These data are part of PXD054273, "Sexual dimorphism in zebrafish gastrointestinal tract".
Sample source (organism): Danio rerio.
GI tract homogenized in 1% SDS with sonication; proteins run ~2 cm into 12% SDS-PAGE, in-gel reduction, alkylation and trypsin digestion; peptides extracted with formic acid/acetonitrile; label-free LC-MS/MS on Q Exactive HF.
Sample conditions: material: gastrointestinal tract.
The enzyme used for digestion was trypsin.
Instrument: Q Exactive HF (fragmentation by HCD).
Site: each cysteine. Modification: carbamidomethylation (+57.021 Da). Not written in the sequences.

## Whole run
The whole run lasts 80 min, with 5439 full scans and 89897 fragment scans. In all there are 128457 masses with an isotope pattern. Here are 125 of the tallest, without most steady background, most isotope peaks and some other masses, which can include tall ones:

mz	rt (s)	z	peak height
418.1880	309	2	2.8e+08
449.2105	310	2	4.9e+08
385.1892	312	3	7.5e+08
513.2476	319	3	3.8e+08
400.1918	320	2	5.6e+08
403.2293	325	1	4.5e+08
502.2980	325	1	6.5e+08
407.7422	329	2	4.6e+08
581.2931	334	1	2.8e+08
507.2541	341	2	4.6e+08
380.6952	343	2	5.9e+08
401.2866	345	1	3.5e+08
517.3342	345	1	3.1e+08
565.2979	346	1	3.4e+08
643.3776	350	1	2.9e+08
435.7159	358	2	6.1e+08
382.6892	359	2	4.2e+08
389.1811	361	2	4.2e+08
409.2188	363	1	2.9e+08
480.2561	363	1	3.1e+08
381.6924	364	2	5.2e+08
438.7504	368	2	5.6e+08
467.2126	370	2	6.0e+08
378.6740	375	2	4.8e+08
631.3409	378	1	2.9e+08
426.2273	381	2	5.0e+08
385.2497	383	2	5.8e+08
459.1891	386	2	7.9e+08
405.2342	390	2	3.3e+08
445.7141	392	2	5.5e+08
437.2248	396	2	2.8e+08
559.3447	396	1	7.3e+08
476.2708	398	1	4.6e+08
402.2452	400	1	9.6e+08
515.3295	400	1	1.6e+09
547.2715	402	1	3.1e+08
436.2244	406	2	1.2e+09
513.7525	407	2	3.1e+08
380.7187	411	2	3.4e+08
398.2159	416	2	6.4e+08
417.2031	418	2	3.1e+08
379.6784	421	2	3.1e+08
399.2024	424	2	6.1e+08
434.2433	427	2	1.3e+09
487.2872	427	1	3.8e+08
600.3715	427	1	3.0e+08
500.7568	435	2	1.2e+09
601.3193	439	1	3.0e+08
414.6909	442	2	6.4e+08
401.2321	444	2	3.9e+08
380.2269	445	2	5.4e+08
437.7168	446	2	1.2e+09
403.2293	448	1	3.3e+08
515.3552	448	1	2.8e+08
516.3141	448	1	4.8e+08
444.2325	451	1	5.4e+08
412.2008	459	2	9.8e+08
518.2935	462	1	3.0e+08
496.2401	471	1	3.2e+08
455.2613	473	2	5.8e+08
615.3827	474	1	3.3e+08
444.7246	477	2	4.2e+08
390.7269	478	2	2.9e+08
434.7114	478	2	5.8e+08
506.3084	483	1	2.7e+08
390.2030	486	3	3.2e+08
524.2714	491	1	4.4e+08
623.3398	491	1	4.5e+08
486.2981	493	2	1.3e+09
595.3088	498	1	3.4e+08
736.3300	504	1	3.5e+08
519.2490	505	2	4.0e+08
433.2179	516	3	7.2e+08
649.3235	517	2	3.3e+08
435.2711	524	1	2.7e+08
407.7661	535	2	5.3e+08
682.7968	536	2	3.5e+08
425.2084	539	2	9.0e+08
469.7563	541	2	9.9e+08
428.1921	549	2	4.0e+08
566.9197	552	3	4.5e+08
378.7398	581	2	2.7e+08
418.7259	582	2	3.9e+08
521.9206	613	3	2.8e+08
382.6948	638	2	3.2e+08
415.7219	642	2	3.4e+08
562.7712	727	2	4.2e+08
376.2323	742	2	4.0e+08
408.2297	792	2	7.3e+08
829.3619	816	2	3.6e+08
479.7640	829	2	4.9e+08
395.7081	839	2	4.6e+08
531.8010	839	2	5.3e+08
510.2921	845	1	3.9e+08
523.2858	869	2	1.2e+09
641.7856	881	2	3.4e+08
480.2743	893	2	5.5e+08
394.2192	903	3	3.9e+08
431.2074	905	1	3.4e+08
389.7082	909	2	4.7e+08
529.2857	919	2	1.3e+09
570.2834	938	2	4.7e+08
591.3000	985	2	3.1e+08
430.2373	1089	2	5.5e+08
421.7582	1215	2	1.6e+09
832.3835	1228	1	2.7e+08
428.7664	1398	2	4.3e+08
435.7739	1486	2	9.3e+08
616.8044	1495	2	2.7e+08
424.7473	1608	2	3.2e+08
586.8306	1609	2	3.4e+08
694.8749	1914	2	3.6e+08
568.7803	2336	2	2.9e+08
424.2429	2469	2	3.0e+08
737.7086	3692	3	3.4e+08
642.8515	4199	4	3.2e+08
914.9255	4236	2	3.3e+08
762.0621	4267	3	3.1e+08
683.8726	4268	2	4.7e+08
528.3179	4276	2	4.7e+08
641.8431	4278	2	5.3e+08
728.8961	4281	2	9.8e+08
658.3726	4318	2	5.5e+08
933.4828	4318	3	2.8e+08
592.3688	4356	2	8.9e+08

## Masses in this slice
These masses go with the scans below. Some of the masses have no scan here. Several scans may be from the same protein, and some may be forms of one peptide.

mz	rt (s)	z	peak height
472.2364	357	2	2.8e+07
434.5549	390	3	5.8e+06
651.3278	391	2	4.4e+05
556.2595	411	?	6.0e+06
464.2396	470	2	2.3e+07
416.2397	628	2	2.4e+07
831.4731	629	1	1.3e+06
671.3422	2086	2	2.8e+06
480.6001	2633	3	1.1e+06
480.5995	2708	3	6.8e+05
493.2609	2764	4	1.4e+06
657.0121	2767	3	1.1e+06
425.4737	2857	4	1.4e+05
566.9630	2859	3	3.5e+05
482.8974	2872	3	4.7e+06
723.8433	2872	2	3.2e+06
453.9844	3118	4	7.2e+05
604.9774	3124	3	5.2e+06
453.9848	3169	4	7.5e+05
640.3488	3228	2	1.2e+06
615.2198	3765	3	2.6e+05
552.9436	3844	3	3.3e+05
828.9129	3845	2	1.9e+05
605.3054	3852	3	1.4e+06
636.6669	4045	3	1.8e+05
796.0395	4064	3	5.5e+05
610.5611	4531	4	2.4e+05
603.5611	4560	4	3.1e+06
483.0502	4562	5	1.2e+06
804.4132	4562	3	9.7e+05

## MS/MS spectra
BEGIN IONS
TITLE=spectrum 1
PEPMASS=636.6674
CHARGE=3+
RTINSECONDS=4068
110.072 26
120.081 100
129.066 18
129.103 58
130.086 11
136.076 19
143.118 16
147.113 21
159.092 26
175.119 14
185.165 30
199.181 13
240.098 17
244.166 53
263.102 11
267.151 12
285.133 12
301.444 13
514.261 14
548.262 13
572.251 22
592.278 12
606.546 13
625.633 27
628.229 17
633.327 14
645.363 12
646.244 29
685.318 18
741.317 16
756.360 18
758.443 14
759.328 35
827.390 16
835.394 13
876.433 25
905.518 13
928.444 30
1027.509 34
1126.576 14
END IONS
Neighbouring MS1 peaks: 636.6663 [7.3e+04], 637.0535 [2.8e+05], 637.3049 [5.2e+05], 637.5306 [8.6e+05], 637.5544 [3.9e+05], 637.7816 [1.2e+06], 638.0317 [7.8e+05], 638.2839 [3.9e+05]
Identified fragments: 147.113 [y(1)+], 645.363 [y(6)+], 758.443 [y(7)+], 905.518 [y(8)+], 129.103 [y(1)-H2O+], 130.086 [y(1)-NH3+], 110.072 [imm H], 120.081 [imm F], 136.076 [imm Y]
Call: VHATGYISSSFLVDGNLK
Confidence in the match: 60%
Protein: Amine oxidase (aoc2, A0A8M1N4I9), if the peptide is right

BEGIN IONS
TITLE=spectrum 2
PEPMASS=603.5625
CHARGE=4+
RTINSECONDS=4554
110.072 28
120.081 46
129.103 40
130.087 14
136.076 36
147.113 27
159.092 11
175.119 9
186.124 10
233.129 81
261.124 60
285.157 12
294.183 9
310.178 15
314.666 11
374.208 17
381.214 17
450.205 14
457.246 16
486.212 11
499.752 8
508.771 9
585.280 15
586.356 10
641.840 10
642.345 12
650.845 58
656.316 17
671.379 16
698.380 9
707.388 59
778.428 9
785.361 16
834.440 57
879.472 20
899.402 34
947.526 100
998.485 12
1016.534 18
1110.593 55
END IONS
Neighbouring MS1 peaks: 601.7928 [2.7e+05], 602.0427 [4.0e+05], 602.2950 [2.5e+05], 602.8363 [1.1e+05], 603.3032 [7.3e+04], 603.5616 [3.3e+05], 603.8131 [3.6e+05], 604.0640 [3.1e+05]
Identified fragments: 147.113 [y(1)+], 294.183 [y(2)+], 381.214 [y(3)+], 778.428 [y(6)+], 879.472 [y(7)+], 1016.534 [y(8)+], 508.771 [y(8)++], 650.845 [y(11)++], 707.388 [y(12)++], 486.212 [b(4)+], 585.280 [b(5)+], 656.316 [b(6)+], 785.361 [b(7)+], 899.402 [b(8)+], 450.205 [b(8)++], 129.103 [y(1)-H2O+], 130.087 [y(1)-NH3+], 641.840 [y(11)-H2O++], 698.380 [y(12)-H2O++], 285.157 [internal-LGN], 110.072 [imm H], 120.081 [imm F], 136.076 [imm Y], 642.345 [y(11)-H2O++ iso1]
Call: YGHQVAENVLGNIHTHFISFK
Confidence in the match: 99%
Protein: Amine oxidase (aoc2, A0A8M1N4I9)

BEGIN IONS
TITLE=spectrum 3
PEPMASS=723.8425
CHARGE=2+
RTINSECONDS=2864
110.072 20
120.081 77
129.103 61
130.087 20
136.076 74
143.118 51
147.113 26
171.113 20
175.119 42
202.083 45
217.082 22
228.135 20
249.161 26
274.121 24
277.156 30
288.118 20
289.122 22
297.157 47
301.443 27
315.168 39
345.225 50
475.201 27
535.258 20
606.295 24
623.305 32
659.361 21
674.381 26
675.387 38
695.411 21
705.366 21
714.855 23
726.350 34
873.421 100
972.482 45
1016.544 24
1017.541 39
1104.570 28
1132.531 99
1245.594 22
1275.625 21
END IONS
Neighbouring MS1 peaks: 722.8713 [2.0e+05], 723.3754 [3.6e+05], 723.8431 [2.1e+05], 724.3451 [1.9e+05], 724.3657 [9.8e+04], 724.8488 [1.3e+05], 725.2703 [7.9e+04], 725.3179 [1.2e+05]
Identified fragments: 175.119 [y(1)+], 345.225 [y(3)+], 726.350 [y(6)+], 873.421 [y(7)+], 972.482 [y(8)+], 1132.531 [y(9)+], 1245.594 [y(10)+], 623.305 [y(10)++], 202.083 [b(2)+], 315.168 [b(3)+], 475.201 [b(4)+], 297.157 [b(3)-H2O+], 143.118 [internal-IG-CO], 171.113 [internal-IG], 274.121 [internal-IC], 110.072 [imm H], 120.081 [imm F]
Call: NSICVFEHDIGR
Confidence in the match: 99%
Protein: Amine oxidase (aoc2, A0A8M1N4I9)

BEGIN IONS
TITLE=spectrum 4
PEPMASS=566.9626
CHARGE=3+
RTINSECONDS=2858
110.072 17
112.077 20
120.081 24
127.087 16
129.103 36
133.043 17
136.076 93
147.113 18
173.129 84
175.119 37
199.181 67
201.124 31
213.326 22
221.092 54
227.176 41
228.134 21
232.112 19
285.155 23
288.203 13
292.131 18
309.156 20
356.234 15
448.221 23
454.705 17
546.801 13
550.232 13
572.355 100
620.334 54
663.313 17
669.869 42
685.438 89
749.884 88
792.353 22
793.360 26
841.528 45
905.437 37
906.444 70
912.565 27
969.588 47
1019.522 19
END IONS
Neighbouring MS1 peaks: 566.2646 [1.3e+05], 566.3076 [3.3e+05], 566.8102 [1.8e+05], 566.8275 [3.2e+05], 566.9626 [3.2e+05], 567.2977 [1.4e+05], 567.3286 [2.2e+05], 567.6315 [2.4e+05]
Identified fragments: 175.119 [y(1)+], 288.203 [y(2)+], 356.234 [y(6)++], 546.801 [y(9)++], 620.334 [y(10)++], 669.869 [y(11)++], 749.884 [y(12)++], 201.124 [b(2)+], 173.129 [a(2)+], 110.072 [imm H], 120.081 [imm F], 133.043 [imm C(cam)]
Call: SICVFEHDIGRPLR
Confidence in the match: 99%
Protein: Amine oxidase (aoc2, A0A8M1N4I9)

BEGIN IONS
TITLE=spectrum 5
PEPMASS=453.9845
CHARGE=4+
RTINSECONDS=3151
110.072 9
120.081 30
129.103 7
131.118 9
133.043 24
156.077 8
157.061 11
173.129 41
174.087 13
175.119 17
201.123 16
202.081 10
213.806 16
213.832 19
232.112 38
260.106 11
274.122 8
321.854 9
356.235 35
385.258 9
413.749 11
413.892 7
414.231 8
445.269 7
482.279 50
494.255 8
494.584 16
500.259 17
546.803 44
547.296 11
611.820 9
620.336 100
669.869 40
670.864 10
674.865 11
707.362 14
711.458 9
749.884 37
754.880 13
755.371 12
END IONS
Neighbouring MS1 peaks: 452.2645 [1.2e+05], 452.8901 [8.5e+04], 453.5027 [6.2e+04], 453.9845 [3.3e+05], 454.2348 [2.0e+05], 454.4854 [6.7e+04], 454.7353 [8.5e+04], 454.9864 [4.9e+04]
Compared with scan 4, this peptide measures about 114.04 Da heavier. The peaks in common include scan 4's y(1)+, y(6)++, y(9)++, y(10)++, y(11)++ and y(12)++.
Identified fragments: 175.119 [y(1)+], 385.258 [y(3)+], 711.458 [y(6)+], 356.235 [y(6)++], 413.749 [y(7)++], 482.279 [y(8)++], 321.854 [y(8)+++], 546.803 [y(9)++], 620.336 [y(10)++], 413.892 [y(10)+++], 669.869 [y(11)++], 749.884 [y(12)++], 500.259 [y(12)+++], 202.081 [b(2)+], 611.820 [y(10)-NH3++], 174.087 [a(2)+], 173.129 [internal-SI-CO], 201.123 [internal-SI], 232.112 [internal-CV-CO], 260.106 [internal-CV], 274.122 [internal-IC], 110.072 [imm H], 120.081 [imm F], 133.043 [imm C(cam)]
Call: NSICVFEHDIGRPLR
Confidence in the match: 99%
Protein: Amine oxidase (aoc2, A0A8M1N4I9)

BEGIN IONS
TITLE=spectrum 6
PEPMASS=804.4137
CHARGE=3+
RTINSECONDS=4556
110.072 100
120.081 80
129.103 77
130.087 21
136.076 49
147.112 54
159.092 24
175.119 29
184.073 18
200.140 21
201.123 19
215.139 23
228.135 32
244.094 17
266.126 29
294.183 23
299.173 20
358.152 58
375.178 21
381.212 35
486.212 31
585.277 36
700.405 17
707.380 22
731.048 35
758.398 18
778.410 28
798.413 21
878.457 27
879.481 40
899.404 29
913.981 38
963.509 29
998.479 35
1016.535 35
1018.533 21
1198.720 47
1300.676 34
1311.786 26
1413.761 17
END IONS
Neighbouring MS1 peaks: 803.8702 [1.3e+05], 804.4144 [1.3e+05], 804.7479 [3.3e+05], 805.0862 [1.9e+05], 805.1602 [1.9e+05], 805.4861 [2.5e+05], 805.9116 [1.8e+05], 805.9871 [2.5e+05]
Same neutral mass as scan 2, at another charge and at about the same time. The peaks in common include that scan's b(8)+, y(1)+, y(2)+, y(3)+, y(6)+, y(7)+, y(8)+ and y(12)++.
Identified fragments: 147.112 [y(1)+], 294.183 [y(2)+], 381.212 [y(3)+], 778.410 [y(6)+], 879.481 [y(7)+], 1016.535 [y(8)+], 1300.676 [y(11)+], 1413.761 [y(12)+], 707.380 [y(12)++], 878.457 [y(15)++], 913.981 [y(16)++], 963.509 [y(17)++], 731.048 [y(19)+++], 358.152 [b(3)+], 486.212 [b(4)+], 585.277 [b(5)+], 899.404 [b(8)+], 998.479 [b(9)+], 129.103 [y(1)-H2O+], 130.087 [y(1)-NH3+], 1018.533 [y(18)-H2O++], 798.413 [precursor-H2O+++], 200.140 [internal-QV-CO], 201.123 [internal-IS], 228.135 [internal-QV], 244.094 [internal-EN], 266.126 [internal-HQ], 299.173 [internal-QVA], 110.072 [imm H], 120.081 [imm F], 136.076 [imm Y]
Call: YGHQVAENVLGNIHTHFISFK
Confidence in the match: 99%
Protein: Amine oxidase (aoc2, A0A8M1N4I9)

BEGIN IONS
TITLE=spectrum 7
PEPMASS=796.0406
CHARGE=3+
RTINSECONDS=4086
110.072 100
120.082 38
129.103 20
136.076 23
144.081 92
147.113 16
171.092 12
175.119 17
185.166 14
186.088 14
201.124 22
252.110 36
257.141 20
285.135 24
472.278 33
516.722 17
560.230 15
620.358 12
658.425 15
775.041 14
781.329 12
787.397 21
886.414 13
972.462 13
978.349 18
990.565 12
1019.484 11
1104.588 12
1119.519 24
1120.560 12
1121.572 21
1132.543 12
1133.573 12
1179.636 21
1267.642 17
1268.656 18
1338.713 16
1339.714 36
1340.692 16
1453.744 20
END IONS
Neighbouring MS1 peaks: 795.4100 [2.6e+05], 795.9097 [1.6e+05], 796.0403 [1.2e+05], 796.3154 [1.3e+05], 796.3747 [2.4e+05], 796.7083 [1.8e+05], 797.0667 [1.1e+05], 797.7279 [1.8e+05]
Identified fragments: 175.119 [y(1)+], 658.425 [y(6)+], 1104.588 [y(11)+], 1267.642 [y(12)+], 285.135 [b(2)+], 781.329 [b(6)+], 516.722 [b(8)++], 560.230 [b(9)++], 257.141 [a(2)+], 110.072 [imm H], 120.082 [imm F], 136.076 [imm Y], 1268.656 [y(12)+ iso1]
Call: HFSDFFHNSYGGM[Oxidation]ANSALVIR
Confidence in the match: 90%
Protein: Amine oxidase (aoc2, A0A8M1N4I9)

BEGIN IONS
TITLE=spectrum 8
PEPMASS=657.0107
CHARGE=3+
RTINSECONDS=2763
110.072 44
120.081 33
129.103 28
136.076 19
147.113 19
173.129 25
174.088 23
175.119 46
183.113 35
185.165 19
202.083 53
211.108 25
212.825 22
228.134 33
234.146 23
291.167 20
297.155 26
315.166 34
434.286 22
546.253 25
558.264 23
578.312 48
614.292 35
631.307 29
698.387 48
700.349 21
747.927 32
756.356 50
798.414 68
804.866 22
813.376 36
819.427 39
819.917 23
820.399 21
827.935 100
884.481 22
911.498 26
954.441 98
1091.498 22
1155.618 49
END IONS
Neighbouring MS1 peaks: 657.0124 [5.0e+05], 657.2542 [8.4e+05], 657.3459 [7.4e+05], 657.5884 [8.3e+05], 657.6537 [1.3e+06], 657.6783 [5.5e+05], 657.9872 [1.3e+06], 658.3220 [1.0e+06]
Compared with scan 5, the neutral mass is about 156.10 Da heavier. Recurring here: that scan's b(2)+ and y(1)+. Shifted by that mass, divided by the ion's charge: scan 5's y(6)++ to 434.286 (y(7)++ here), y(10)++ to 698.387 (y(11)++ here), y(11)++ to 747.927 (y(12)++ here), y(12)++ to 827.935 (y(13)++ here).
Identified fragments: 175.119 [y(1)+], 434.286 [y(7)++], 698.387 [y(11)++], 747.927 [y(12)++], 827.935 [y(13)++], 884.481 [y(14)++], 202.083 [b(2)+], 315.166 [b(3)+], 819.917 [b(14)++], 819.427 [y(13)-NH3++], 297.155 [b(3)-H2O+], 174.088 [a(2)+], 110.072 [imm H], 120.081 [imm F]
Call: NSICVFEHDIGRPLRR
Confidence in the match: 90%
Protein: Amine oxidase (aoc2, A0A8M1N4I9)

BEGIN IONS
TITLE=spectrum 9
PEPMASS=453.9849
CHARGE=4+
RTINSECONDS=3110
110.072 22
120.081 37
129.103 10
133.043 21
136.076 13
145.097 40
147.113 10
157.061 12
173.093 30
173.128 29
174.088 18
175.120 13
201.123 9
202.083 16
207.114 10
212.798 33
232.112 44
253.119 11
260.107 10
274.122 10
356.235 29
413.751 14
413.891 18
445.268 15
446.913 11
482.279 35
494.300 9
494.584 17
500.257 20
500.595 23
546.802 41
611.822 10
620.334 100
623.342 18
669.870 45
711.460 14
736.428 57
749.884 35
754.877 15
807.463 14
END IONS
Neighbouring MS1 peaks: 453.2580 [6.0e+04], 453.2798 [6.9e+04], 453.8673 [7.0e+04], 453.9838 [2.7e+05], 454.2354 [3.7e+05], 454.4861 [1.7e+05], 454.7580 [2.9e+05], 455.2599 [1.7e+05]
Same precursor as scan 5. Recurring here: scan 5's y(7)++, y(8)++, y(9)++, y(10)++, y(10)+++, y(11)++, y(12)++ and y(12)+++.
Identified fragments: 175.120 [y(1)+], 711.460 [y(6)+], 356.235 [y(6)++], 413.751 [y(7)++], 482.279 [y(8)++], 546.802 [y(9)++], 620.334 [y(10)++], 413.891 [y(10)+++], 669.870 [y(11)++], 446.913 [y(11)+++], 749.884 [y(12)++], 500.257 [y(12)+++], 202.083 [b(2)+], 611.822 [y(10)-NH3++], 174.088 [a(2)+], 173.128 [internal-SI-CO], 201.123 [internal-SI], 232.112 [internal-CV-CO], 260.107 [internal-CV], 274.122 [internal-IC], 110.072 [imm H], 120.081 [imm F], 133.043 [imm C(cam)], 500.595 [y(12)+++ iso1]
Call: NSICVFEHDIGRPLR
Confidence in the match: 99%
Protein: Amine oxidase (aoc2, A0A8M1N4I9)

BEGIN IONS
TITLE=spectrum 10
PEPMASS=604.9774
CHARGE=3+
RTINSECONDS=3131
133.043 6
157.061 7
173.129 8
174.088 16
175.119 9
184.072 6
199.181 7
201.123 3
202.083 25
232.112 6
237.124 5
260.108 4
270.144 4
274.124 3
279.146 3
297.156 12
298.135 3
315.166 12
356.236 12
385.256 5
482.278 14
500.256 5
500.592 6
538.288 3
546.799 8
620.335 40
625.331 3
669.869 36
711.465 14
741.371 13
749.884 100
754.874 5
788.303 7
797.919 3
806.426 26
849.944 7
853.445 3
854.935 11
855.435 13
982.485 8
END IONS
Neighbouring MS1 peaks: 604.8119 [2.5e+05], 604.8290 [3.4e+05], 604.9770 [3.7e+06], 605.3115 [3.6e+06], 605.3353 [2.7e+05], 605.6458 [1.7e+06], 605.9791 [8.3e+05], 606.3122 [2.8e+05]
The same neutral mass as scan 9, in a different charge state and at about the same time. Shared peaks include that scan's y(6)+, y(6)++, y(8)++, y(9)++, y(10)++, y(11)++, y(12)++ and y(12)+++.
Identified fragments: 175.119 [y(1)+], 385.256 [y(3)+], 711.465 [y(6)+], 356.236 [y(6)++], 482.278 [y(8)++], 546.799 [y(9)++], 620.335 [y(10)++], 669.869 [y(11)++], 749.884 [y(12)++], 500.256 [y(12)+++], 806.426 [y(13)++], 849.944 [y(14)++], 202.083 [b(2)+], 315.166 [b(3)+], 538.288 [y(9)-NH3++], 741.371 [y(12)-NH3++], 797.919 [y(13)-NH3++], 184.072 [b(2)-H2O+], 297.156 [b(3)-H2O+], 174.088 [a(2)+], 173.129 [internal-SI-CO], 201.123 [internal-SI], 232.112 [internal-CV-CO], 260.108 [internal-CV], 274.124 [internal-IC], 133.043 [imm C(cam)], 500.592 [y(12)+++ iso1]
Call: NSICVFEHDIGRPLR
Confidence in the match: 99%
Protein: Amine oxidase (aoc2, A0A8M1N4I9)

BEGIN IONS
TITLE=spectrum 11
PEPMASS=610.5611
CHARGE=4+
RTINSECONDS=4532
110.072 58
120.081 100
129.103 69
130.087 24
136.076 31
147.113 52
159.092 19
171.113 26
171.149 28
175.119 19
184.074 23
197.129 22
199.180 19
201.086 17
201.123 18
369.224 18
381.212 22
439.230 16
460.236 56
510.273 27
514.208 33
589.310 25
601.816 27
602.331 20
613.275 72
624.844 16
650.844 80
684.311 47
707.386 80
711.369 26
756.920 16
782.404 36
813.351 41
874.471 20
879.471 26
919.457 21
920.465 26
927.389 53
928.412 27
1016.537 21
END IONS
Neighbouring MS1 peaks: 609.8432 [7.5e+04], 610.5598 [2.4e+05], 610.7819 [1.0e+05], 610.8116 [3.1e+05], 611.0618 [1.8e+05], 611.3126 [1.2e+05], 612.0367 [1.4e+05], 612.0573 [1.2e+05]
Against scan 2, this peptide measures about 27.99 Da heavier. Shared peaks include scan 2's y(1)+, y(3)+, y(7)+, y(8)+, y(11)++ and y(12)++. Moved by the same mass: that scan's b(4)+ to 514.208, b(5)+ to 613.275, b(6)+ to 684.311, b(7)+ to 813.351, b(8)+ to 927.389.
Identified fragments: 147.113 [y(1)+], 381.212 [y(3)+], 879.471 [y(7)+], 1016.537 [y(8)+], 650.844 [y(11)++], 707.386 [y(12)++], 756.920 [y(13)++], 514.208 [b(4)+], 613.275 [b(5)+], 684.311 [b(6)+], 813.351 [b(7)+], 927.389 [b(8)+], 129.103 [y(1)-H2O+], 130.087 [y(1)-NH3+], 171.113 [internal-VA], 201.086 [internal-AE], 201.123 [internal-IS], 110.072 [imm H], 120.081 [imm F], 136.076 [imm Y]
Call: [Formyl]-YGHQVAENVLGNIHTHFISFK
Confidence in the match: 60%
Protein: Amine oxidase (aoc2, A0A8M1N4I9), if the peptide is right

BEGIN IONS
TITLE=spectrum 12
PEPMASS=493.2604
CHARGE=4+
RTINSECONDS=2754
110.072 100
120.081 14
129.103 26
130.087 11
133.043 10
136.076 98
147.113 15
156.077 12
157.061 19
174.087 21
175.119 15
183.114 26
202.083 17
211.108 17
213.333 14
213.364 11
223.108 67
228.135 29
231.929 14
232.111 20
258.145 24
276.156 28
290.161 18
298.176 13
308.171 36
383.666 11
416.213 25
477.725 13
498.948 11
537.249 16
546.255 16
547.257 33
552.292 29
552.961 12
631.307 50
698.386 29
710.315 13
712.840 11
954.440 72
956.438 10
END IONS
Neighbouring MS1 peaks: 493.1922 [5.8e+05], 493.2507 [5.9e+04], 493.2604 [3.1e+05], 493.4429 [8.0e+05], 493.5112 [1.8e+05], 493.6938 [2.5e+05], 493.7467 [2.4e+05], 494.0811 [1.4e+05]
Identified fragments: 175.119 [y(1)+], 698.386 [y(11)++], 498.948 [y(12)+++], 552.292 [y(13)+++], 202.083 [b(2)+], 174.087 [a(2)+], 110.072 [imm H], 120.081 [imm F], 133.043 [imm C(cam)]
Call: NSICVFEHDIGRPLRR isolated at M+1
Confidence in the match: 70%
Protein: Amine oxidase (aoc2, A0A8M1N4I9), if the peptide is right

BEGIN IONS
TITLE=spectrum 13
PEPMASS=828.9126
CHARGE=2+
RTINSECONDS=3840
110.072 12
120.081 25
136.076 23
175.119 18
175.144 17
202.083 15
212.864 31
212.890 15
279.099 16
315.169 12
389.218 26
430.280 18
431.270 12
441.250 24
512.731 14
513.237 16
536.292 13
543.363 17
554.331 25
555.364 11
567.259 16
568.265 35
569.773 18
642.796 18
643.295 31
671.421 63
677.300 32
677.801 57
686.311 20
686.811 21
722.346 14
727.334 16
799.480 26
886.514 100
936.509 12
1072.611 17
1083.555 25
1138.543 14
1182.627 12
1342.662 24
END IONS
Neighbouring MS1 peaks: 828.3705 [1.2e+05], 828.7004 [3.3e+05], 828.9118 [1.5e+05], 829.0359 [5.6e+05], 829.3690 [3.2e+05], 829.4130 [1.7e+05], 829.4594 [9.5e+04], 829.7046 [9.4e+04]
Relative to scan 10, the neutral mass is about 156.10 Da lighter. The peaks in common include that scan's b(2)+ and b(3)+. Shifted by that mass: scan 10's y(6)+ to 555.364 (y(5)+ here).
Identified fragments: 555.364 [y(5)+], 1083.555 [y(9)+], 1182.627 [y(10)+], 1342.662 [y(11)+], 202.083 [b(2)+], 315.169 [b(3)+], 110.072 [imm H], 120.081 [imm F]
Call: NSICVFEHDIGRPL
Confidence in the match: 90%
Protein: Amine oxidase (aoc2, A0A8M1N4I9)

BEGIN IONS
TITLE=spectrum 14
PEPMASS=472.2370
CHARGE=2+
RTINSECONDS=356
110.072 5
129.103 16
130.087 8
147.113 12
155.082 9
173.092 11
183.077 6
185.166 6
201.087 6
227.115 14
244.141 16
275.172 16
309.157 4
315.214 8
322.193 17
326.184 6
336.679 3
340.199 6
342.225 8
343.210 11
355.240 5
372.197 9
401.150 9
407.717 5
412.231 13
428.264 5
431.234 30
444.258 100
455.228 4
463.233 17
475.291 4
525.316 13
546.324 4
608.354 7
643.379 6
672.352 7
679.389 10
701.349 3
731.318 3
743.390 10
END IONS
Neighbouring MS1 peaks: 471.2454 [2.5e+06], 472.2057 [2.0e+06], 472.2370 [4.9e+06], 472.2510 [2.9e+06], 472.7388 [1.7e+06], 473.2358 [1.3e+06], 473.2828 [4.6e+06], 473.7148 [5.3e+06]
Identified fragments: 147.113 [y(1)+], 275.172 [y(3)+], 412.231 [y(4)+], 525.316 [y(5)+], 672.352 [y(6)+], 336.679 [y(6)++], 743.390 [y(7)+], 372.197 [y(7)++], 407.717 [y(8)++], 201.087 [b(2)+], 129.103 [y(1)-H2O+], 130.087 [y(1)-NH3+], 608.354 [y(6)-CH4SO+], 679.389 [y(7)-CH4SO+], 340.199 [y(7)-CH4SO++], 183.077 [b(2)-H2O+], 401.150 [b(4)-H2O+], 173.092 [a(2)+], 463.233 [precursor-H2O++], 110.072 [imm H]
Call: EAAM[Oxidation]LHGAK
Confidence in the match: 99%
Protein: Amine oxidase (aoc2, A0A8M1N4I9)

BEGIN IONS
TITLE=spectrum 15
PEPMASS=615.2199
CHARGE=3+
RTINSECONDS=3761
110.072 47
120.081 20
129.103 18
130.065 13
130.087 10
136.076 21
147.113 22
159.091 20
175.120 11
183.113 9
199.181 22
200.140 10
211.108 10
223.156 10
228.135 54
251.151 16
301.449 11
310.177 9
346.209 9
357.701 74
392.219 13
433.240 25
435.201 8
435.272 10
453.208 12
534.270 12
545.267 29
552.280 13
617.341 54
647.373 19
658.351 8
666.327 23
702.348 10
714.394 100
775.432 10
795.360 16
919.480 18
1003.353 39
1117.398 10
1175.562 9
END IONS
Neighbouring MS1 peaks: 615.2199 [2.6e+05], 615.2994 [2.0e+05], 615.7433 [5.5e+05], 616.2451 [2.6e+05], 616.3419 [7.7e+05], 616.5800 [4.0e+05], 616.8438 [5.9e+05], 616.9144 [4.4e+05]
Identified fragments: no assignments
Call: unassigned
Some peaks fit a peptide that may have been co-isolated: HDLSVNEEGSQTISAQK, charge 3, m/z 614.97; its peaks: 147.113 [y(1)+], 346.209 [y(3)+], 433.240 [y(4)+], 453.208 [b(4)+], 552.280 [b(5)+], 647.373 [y(6)+], 775.432 [y(7)+], 795.360 [b(7)+], 919.480 [y(9)+]

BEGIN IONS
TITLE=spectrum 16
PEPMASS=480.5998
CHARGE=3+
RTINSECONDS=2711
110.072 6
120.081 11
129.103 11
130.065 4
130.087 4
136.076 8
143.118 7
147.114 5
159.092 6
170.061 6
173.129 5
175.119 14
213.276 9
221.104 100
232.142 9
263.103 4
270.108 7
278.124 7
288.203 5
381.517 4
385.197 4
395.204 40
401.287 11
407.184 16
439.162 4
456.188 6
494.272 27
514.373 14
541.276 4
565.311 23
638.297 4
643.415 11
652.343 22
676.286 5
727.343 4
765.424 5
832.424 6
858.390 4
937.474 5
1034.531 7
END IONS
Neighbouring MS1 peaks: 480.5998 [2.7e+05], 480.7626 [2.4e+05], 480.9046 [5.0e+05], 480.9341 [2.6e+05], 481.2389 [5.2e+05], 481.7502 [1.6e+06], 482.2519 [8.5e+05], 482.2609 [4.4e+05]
Identified fragments: 175.119 [y(1)+], 288.203 [y(2)+], 401.287 [y(3)+], 514.373 [y(4)+], 643.415 [y(5)+]
Call: RDPAEEVEILLR
Confidence in the match: 90%
Protein: a variant or close relative of Ribosomal protein S6 kinase (rps6ka3a, A0A0R4ID09)

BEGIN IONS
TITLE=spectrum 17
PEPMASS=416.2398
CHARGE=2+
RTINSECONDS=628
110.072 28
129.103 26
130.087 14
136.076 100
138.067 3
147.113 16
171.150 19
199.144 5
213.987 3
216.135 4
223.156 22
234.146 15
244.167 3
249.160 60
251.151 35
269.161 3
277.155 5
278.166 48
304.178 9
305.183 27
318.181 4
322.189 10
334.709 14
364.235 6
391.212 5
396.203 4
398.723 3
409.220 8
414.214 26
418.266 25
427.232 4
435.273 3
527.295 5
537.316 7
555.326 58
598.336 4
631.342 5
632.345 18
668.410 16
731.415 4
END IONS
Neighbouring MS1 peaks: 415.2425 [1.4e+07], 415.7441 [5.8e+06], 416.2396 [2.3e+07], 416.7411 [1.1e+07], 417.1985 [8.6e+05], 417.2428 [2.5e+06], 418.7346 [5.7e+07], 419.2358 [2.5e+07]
Identified fragments: 147.113 [y(1)+], 234.146 [y(2)+], 305.183 [y(3)+], 418.266 [y(4)+], 555.326 [y(5)+], 278.166 [y(5)++], 668.410 [y(6)+], 334.709 [y(6)++], 277.155 [b(2)+], 414.214 [b(3)+], 527.295 [b(4)+], 598.336 [b(5)+], 129.103 [y(1)-H2O+], 130.087 [y(1)-NH3+], 216.135 [y(2)-H2O+], 537.316 [y(5)-H2O+], 269.161 [y(5)-H2O++], 396.203 [b(3)-H2O+], 249.160 [a(2)+], 223.156 [internal-LH-CO], 251.151 [internal-LH], 322.189 [internal-HIA], 364.235 [internal-LHI], 409.220 [internal-HIAS], 435.273 [internal-LHIA], 110.072 [imm H], 136.076 [imm Y]
Call: YLHIASK
Confidence in the match: 99%
Protein: Amine oxidase (aoc2, A0A8M1N4I9)

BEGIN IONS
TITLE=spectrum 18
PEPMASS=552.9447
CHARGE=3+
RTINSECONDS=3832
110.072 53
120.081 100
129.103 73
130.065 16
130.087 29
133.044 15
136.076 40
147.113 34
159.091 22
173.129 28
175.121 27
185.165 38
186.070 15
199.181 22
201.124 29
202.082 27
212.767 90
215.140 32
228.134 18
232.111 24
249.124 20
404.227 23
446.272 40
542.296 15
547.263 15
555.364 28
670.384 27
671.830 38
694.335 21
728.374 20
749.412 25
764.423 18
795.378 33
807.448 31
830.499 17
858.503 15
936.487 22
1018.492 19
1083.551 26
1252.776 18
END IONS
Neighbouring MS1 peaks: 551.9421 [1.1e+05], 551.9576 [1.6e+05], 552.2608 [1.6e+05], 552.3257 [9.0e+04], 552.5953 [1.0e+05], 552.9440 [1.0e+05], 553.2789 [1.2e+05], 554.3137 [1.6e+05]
Same neutral mass as scan 13, in a different charge state and at about the same time. Recurring here: scan 13's b(2)+, y(5)+ and y(9)+.
Identified fragments: 555.364 [y(5)+], 670.384 [y(6)+], 807.448 [y(7)+], 404.227 [y(7)++], 936.487 [y(8)+], 1083.551 [y(9)+], 671.830 [y(11)++], 728.374 [y(12)++], 202.082 [b(2)+], 547.263 [precursor-NH3+++], 110.072 [imm H], 120.081 [imm F], 133.044 [imm C(cam)]
Call: NSICVFEHDIGRPL
Confidence in the match: 99%
Protein: Amine oxidase (aoc2, A0A8M1N4I9)

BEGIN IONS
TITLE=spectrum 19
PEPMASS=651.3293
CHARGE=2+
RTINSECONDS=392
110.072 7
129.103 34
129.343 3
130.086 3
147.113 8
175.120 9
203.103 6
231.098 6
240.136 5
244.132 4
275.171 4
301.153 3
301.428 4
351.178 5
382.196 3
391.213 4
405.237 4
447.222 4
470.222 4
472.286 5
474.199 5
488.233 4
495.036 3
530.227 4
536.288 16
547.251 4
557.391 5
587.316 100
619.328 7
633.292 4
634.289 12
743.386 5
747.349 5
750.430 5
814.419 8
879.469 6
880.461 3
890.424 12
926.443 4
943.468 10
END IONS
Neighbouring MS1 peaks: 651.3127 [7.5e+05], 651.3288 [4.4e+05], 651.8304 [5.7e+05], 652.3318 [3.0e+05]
Compared with scan 14, the neutral mass is about 358.18 Da heavier. The peaks in common include scan 14's y(1)+, y(3)+ and y(7)+.
Identified fragments: 147.113 [y(1)+], 275.171 [y(3)+], 743.386 [y(7)+], 814.419 [y(8)+], 943.468 [y(9)+], 536.288 [y(10)++], 231.098 [b(2)+], 488.233 [b(4)+], 890.424 [b(8)+], 129.103 [y(1)-H2O+], 130.086 [y(1)-NH3+], 750.430 [y(8)-CH4SO+], 879.469 [y(9)-CH4SO+], 926.443 [y(9)-NH3+], 470.222 [b(4)-H2O+], 203.103 [a(2)+], 619.328 [precursor-CH4SO++], 110.072 [imm H]
Call: TEKEAAM[Oxidation]LHGAK
Confidence in the match: 99%
Protein: Amine oxidase (aoc2, A0A8M1N4I9)

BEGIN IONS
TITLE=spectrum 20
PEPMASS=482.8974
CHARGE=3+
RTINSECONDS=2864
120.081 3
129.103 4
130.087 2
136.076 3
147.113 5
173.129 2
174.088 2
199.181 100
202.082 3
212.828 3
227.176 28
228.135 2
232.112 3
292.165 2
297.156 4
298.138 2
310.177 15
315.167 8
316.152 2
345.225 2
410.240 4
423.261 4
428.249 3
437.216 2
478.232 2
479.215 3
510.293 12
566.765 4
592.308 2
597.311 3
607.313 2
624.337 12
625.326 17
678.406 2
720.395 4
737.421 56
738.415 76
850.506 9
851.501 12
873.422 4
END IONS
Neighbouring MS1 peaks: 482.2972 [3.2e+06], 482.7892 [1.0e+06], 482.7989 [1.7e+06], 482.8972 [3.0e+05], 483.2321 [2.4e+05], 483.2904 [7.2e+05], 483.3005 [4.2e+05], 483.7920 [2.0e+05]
Same neutral mass as scan 3, at another charge and at about the same time. Recurring here: that scan's b(2)+, b(3)+, y(3)+ and y(7)+.
Identified fragments: 345.225 [y(3)+], 597.311 [y(5)+], 873.422 [y(7)+], 437.216 [y(7)++], 566.765 [y(9)++], 202.082 [b(2)+], 315.167 [b(3)+], 478.232 [y(8)-NH3++], 297.156 [b(3)-H2O+], 298.138 [b(3)-NH3+], 174.088 [a(2)+], 120.081 [imm F]
Call: NSICVFEHDIGR
Confidence in the match: 75%
Protein: Amine oxidase (aoc2, A0A8M1N4I9), if the peptide is right

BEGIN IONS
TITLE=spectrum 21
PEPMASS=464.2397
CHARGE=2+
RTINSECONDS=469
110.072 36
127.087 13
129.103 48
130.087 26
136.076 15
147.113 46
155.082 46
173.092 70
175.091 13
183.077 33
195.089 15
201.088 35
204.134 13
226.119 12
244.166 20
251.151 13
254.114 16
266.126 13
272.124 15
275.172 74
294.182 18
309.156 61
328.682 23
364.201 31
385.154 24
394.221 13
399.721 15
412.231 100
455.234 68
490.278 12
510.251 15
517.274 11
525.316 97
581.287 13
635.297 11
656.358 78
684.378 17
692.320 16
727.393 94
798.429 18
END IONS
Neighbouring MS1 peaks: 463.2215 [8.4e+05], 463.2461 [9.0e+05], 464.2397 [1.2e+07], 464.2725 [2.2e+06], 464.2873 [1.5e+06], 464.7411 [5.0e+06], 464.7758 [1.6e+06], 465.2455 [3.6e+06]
Relative to scan 14, this peptide measures about 15.99 Da lighter. Shared peaks include scan 14's b(2)+, y(1)+, y(3)+, y(4)+ and y(5)+. Shifted by that mass, divided by the ion's charge: scan 14's y(6)+ to 656.358, y(6)++ to 328.682, y(7)+ to 727.393, y(7)++ to 364.201, y(8)++ to 399.721.
Identified fragments: 147.113 [y(1)+], 275.172 [y(3)+], 412.231 [y(4)+], 525.316 [y(5)+], 656.358 [y(6)+], 328.682 [y(6)++], 727.393 [y(7)+], 364.201 [y(7)++], 798.429 [y(8)+], 399.721 [y(8)++], 201.088 [b(2)+], 272.124 [b(3)+], 129.103 [y(1)-H2O+], 130.087 [y(1)-NH3+], 394.221 [y(4)-H2O+], 183.077 [b(2)-H2O+], 254.114 [b(3)-H2O+], 385.154 [b(4)-H2O+], 635.297 [b(6)-H2O+], 692.320 [b(7)-H2O+], 173.092 [a(2)+], 455.234 [precursor-H2O++], 195.089 [internal-HG], 251.151 [internal-LH], 266.126 [internal-HGA], 110.072 [imm H]
Call: EAAMLHGAK
Confidence in the match: 99%
Protein: Amine oxidase (aoc2, A0A8M1N4I9)

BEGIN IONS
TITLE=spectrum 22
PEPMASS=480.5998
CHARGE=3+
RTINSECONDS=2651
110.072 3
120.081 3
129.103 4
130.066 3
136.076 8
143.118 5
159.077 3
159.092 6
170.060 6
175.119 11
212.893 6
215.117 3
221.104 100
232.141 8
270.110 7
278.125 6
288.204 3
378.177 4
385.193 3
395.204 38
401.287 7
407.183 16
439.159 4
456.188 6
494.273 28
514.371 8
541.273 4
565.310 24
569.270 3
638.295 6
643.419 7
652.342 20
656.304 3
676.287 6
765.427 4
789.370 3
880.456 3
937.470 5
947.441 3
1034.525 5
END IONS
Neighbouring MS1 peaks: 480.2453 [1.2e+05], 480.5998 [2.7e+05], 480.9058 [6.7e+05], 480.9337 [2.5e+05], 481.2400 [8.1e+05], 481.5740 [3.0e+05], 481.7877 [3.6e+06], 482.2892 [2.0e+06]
The same precursor as scan 16. The peaks in common include scan 16's y(1)+, y(2)+, y(3)+, y(4)+ and y(5)+.
Identified fragments: 175.119 [y(1)+], 288.204 [y(2)+], 401.287 [y(3)+], 514.371 [y(4)+], 643.419 [y(5)+], 569.270 [b(5)+], 541.273 [a(5)+]
Call: RDPAEEVEILLR
Confidence in the match: 90%
Protein: a variant or close relative of Ribosomal protein S6 kinase (rps6ka3a, A0A0R4ID09)

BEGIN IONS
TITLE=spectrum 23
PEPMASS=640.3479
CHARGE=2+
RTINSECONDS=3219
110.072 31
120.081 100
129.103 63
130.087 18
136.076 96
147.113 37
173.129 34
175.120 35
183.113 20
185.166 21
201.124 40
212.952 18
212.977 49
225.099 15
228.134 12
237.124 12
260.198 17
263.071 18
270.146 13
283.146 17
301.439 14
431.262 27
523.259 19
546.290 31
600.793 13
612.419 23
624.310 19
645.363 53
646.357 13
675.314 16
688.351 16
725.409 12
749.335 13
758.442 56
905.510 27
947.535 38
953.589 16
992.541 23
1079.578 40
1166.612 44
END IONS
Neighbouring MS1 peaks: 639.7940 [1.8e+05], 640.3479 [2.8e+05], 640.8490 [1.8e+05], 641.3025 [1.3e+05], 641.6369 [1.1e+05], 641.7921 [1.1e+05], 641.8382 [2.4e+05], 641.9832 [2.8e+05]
Identified fragments: 147.113 [y(1)+], 260.198 [y(2)+], 431.262 [y(4)+], 546.290 [y(5)+], 645.363 [y(6)+], 758.442 [y(7)+], 905.510 [y(8)+], 992.541 [y(9)+], 1079.578 [y(10)+], 1166.612 [y(11)+], 201.124 [b(2)+], 129.103 [y(1)-H2O+], 130.087 [y(1)-NH3+], 183.113 [b(2)-H2O+], 270.146 [b(3)-H2O+], 173.129 [a(2)+], 228.134 [internal-NL], 120.081 [imm F]
Call: ISSSFLVDGNLK
Confidence in the match: 99%
Protein: Amine oxidase (aoc2, A0A8M1N4I9)

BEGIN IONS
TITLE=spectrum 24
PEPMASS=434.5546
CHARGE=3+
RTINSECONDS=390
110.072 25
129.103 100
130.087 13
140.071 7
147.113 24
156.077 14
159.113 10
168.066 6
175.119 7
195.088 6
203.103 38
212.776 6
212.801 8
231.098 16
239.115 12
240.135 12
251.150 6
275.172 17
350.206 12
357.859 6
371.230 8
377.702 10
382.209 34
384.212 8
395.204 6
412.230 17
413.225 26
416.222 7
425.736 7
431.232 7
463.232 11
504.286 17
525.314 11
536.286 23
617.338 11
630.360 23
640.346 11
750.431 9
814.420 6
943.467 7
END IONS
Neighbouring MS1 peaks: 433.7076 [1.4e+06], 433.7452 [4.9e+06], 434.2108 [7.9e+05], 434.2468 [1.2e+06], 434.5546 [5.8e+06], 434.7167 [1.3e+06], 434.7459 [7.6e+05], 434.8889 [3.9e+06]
Same neutral mass as scan 19, at another charge and at about the same time. Recurring here: that scan's b(2)+, y(1)+, y(3)+, y(8)+, y(9)+ and y(10)++.
Identified fragments: 147.113 [y(1)+], 275.172 [y(3)+], 412.230 [y(4)+], 525.314 [y(5)+], 814.420 [y(8)+], 943.467 [y(9)+], 536.286 [y(10)++], 357.859 [y(10)+++], 231.098 [b(2)+], 129.103 [y(1)-H2O+], 130.087 [y(1)-NH3+], 395.204 [y(4)-NH3+], 750.431 [y(8)-CH4SO+], 463.232 [y(9)-H2O++], 504.286 [y(10)-CH4SO++], 203.103 [a(2)+], 413.225 [precursor-CH4SO+++], 110.072 [imm H]
Call: TEKEAAM[Oxidation]LHGAK
Confidence in the match: 99%
Protein: Amine oxidase (aoc2, A0A8M1N4I9)

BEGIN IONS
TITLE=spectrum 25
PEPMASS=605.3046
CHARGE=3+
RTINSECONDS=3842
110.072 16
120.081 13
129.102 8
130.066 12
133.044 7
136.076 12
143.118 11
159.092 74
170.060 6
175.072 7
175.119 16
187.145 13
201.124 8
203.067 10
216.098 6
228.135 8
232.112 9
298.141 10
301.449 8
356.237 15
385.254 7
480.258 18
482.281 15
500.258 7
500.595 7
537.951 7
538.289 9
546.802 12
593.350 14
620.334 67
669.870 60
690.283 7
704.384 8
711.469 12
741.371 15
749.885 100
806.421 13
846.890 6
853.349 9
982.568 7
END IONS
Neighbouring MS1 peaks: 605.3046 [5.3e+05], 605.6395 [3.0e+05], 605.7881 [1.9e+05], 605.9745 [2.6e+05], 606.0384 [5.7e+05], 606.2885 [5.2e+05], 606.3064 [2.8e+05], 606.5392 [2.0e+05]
Relative to scan 9, this peptide measures about 0.98 Da heavier. Recurring here: scan 9's y(6)+, y(6)++, y(8)++, y(9)++, y(10)++, y(11)++, y(12)++ and y(12)+++. Shifted by that mass: scan 9's b(2)+ to 203.067.
Identified fragments: 175.119 [y(1)+], 385.254 [y(3)+], 711.469 [y(6)+], 356.237 [y(6)++], 482.281 [y(8)++], 546.802 [y(9)++], 620.334 [y(10)++], 669.870 [y(11)++], 749.885 [y(12)++], 500.258 [y(12)+++], 806.421 [y(13)++], 537.951 [y(13)+++], 203.067 [b(2)+], 538.289 [y(9)-NH3++], 741.371 [y(12)-NH3++], 298.141 [b(3)-H2O+], 175.072 [a(2)+], 201.124 [internal-SI], 110.072 [imm H], 120.081 [imm F], 133.044 [imm C(cam)], 500.595 [y(12)+++ iso1]
Call: N[Deamidated]SICVFEHDIGRPLR
Confidence in the match: 98%
Protein: Amine oxidase (aoc2, A0A8M1N4I9)

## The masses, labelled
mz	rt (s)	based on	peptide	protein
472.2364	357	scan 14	EAAM[Oxidation]LHGAK	aoc2
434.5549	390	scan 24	TEKEAAM[Oxidation]LHGAK	aoc2
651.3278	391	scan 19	TEKEAAM[Oxidation]LHGAK	aoc2
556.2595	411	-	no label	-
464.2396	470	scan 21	EAAMLHGAK	aoc2
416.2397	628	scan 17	YLHIASK	aoc2
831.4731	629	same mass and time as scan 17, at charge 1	YLHIASK	aoc2
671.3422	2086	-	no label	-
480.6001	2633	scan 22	RDPAEEVEILLR	a variant or close relative of rps6ka3a
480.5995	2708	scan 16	RDPAEEVEILLR	a variant or close relative of rps6ka3a
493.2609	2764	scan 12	NSICVFEHDIGRPLRR isolated at M+1 (uncertain)	aoc2, if the peptide is right
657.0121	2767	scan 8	NSICVFEHDIGRPLRR	aoc2
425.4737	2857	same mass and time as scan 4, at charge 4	SICVFEHDIGRPLR	aoc2
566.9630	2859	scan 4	SICVFEHDIGRPLR	aoc2
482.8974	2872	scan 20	NSICVFEHDIGR (uncertain)	aoc2, if the peptide is right
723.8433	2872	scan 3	NSICVFEHDIGR	aoc2
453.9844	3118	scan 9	NSICVFEHDIGRPLR	aoc2
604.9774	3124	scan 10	NSICVFEHDIGRPLR	aoc2
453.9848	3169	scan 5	NSICVFEHDIGRPLR	aoc2
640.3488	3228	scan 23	ISSSFLVDGNLK	aoc2
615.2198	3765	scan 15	no label	-
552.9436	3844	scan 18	NSICVFEHDIGRPL	aoc2
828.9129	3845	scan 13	NSICVFEHDIGRPL	aoc2
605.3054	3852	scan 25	N[Deamidated]SICVFEHDIGRPLR	aoc2
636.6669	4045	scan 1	VHATGYISSSFLVDGNLK (uncertain)	aoc2, if the peptide is right
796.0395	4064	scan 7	HFSDFFHNSYGGM[Oxidation]ANSALVIR	aoc2
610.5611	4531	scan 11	[Formyl]-YGHQVAENVLGNIHTHFISFK (uncertain)	aoc2, if the peptide is right
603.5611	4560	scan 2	YGHQVAENVLGNIHTHFISFK	aoc2
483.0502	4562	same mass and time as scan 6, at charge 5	YGHQVAENVLGNIHTHFISFK	aoc2
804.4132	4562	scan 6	YGHQVAENVLGNIHTHFISFK	aoc2

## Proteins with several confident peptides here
- Scans 2, 3, 4, 5, 6, 7, 8, 9, 10, 13, 14, 17, 18, 19, 21, 23, 24 and 25: 11 peptides of Amine oxidase (aoc2, A0A8M1N4I9). These scans cover residues 415-451, 483-515, 559-570 and 574-580 of its 754 residues. Scans 1, 11, 12 and 20 may belong here too.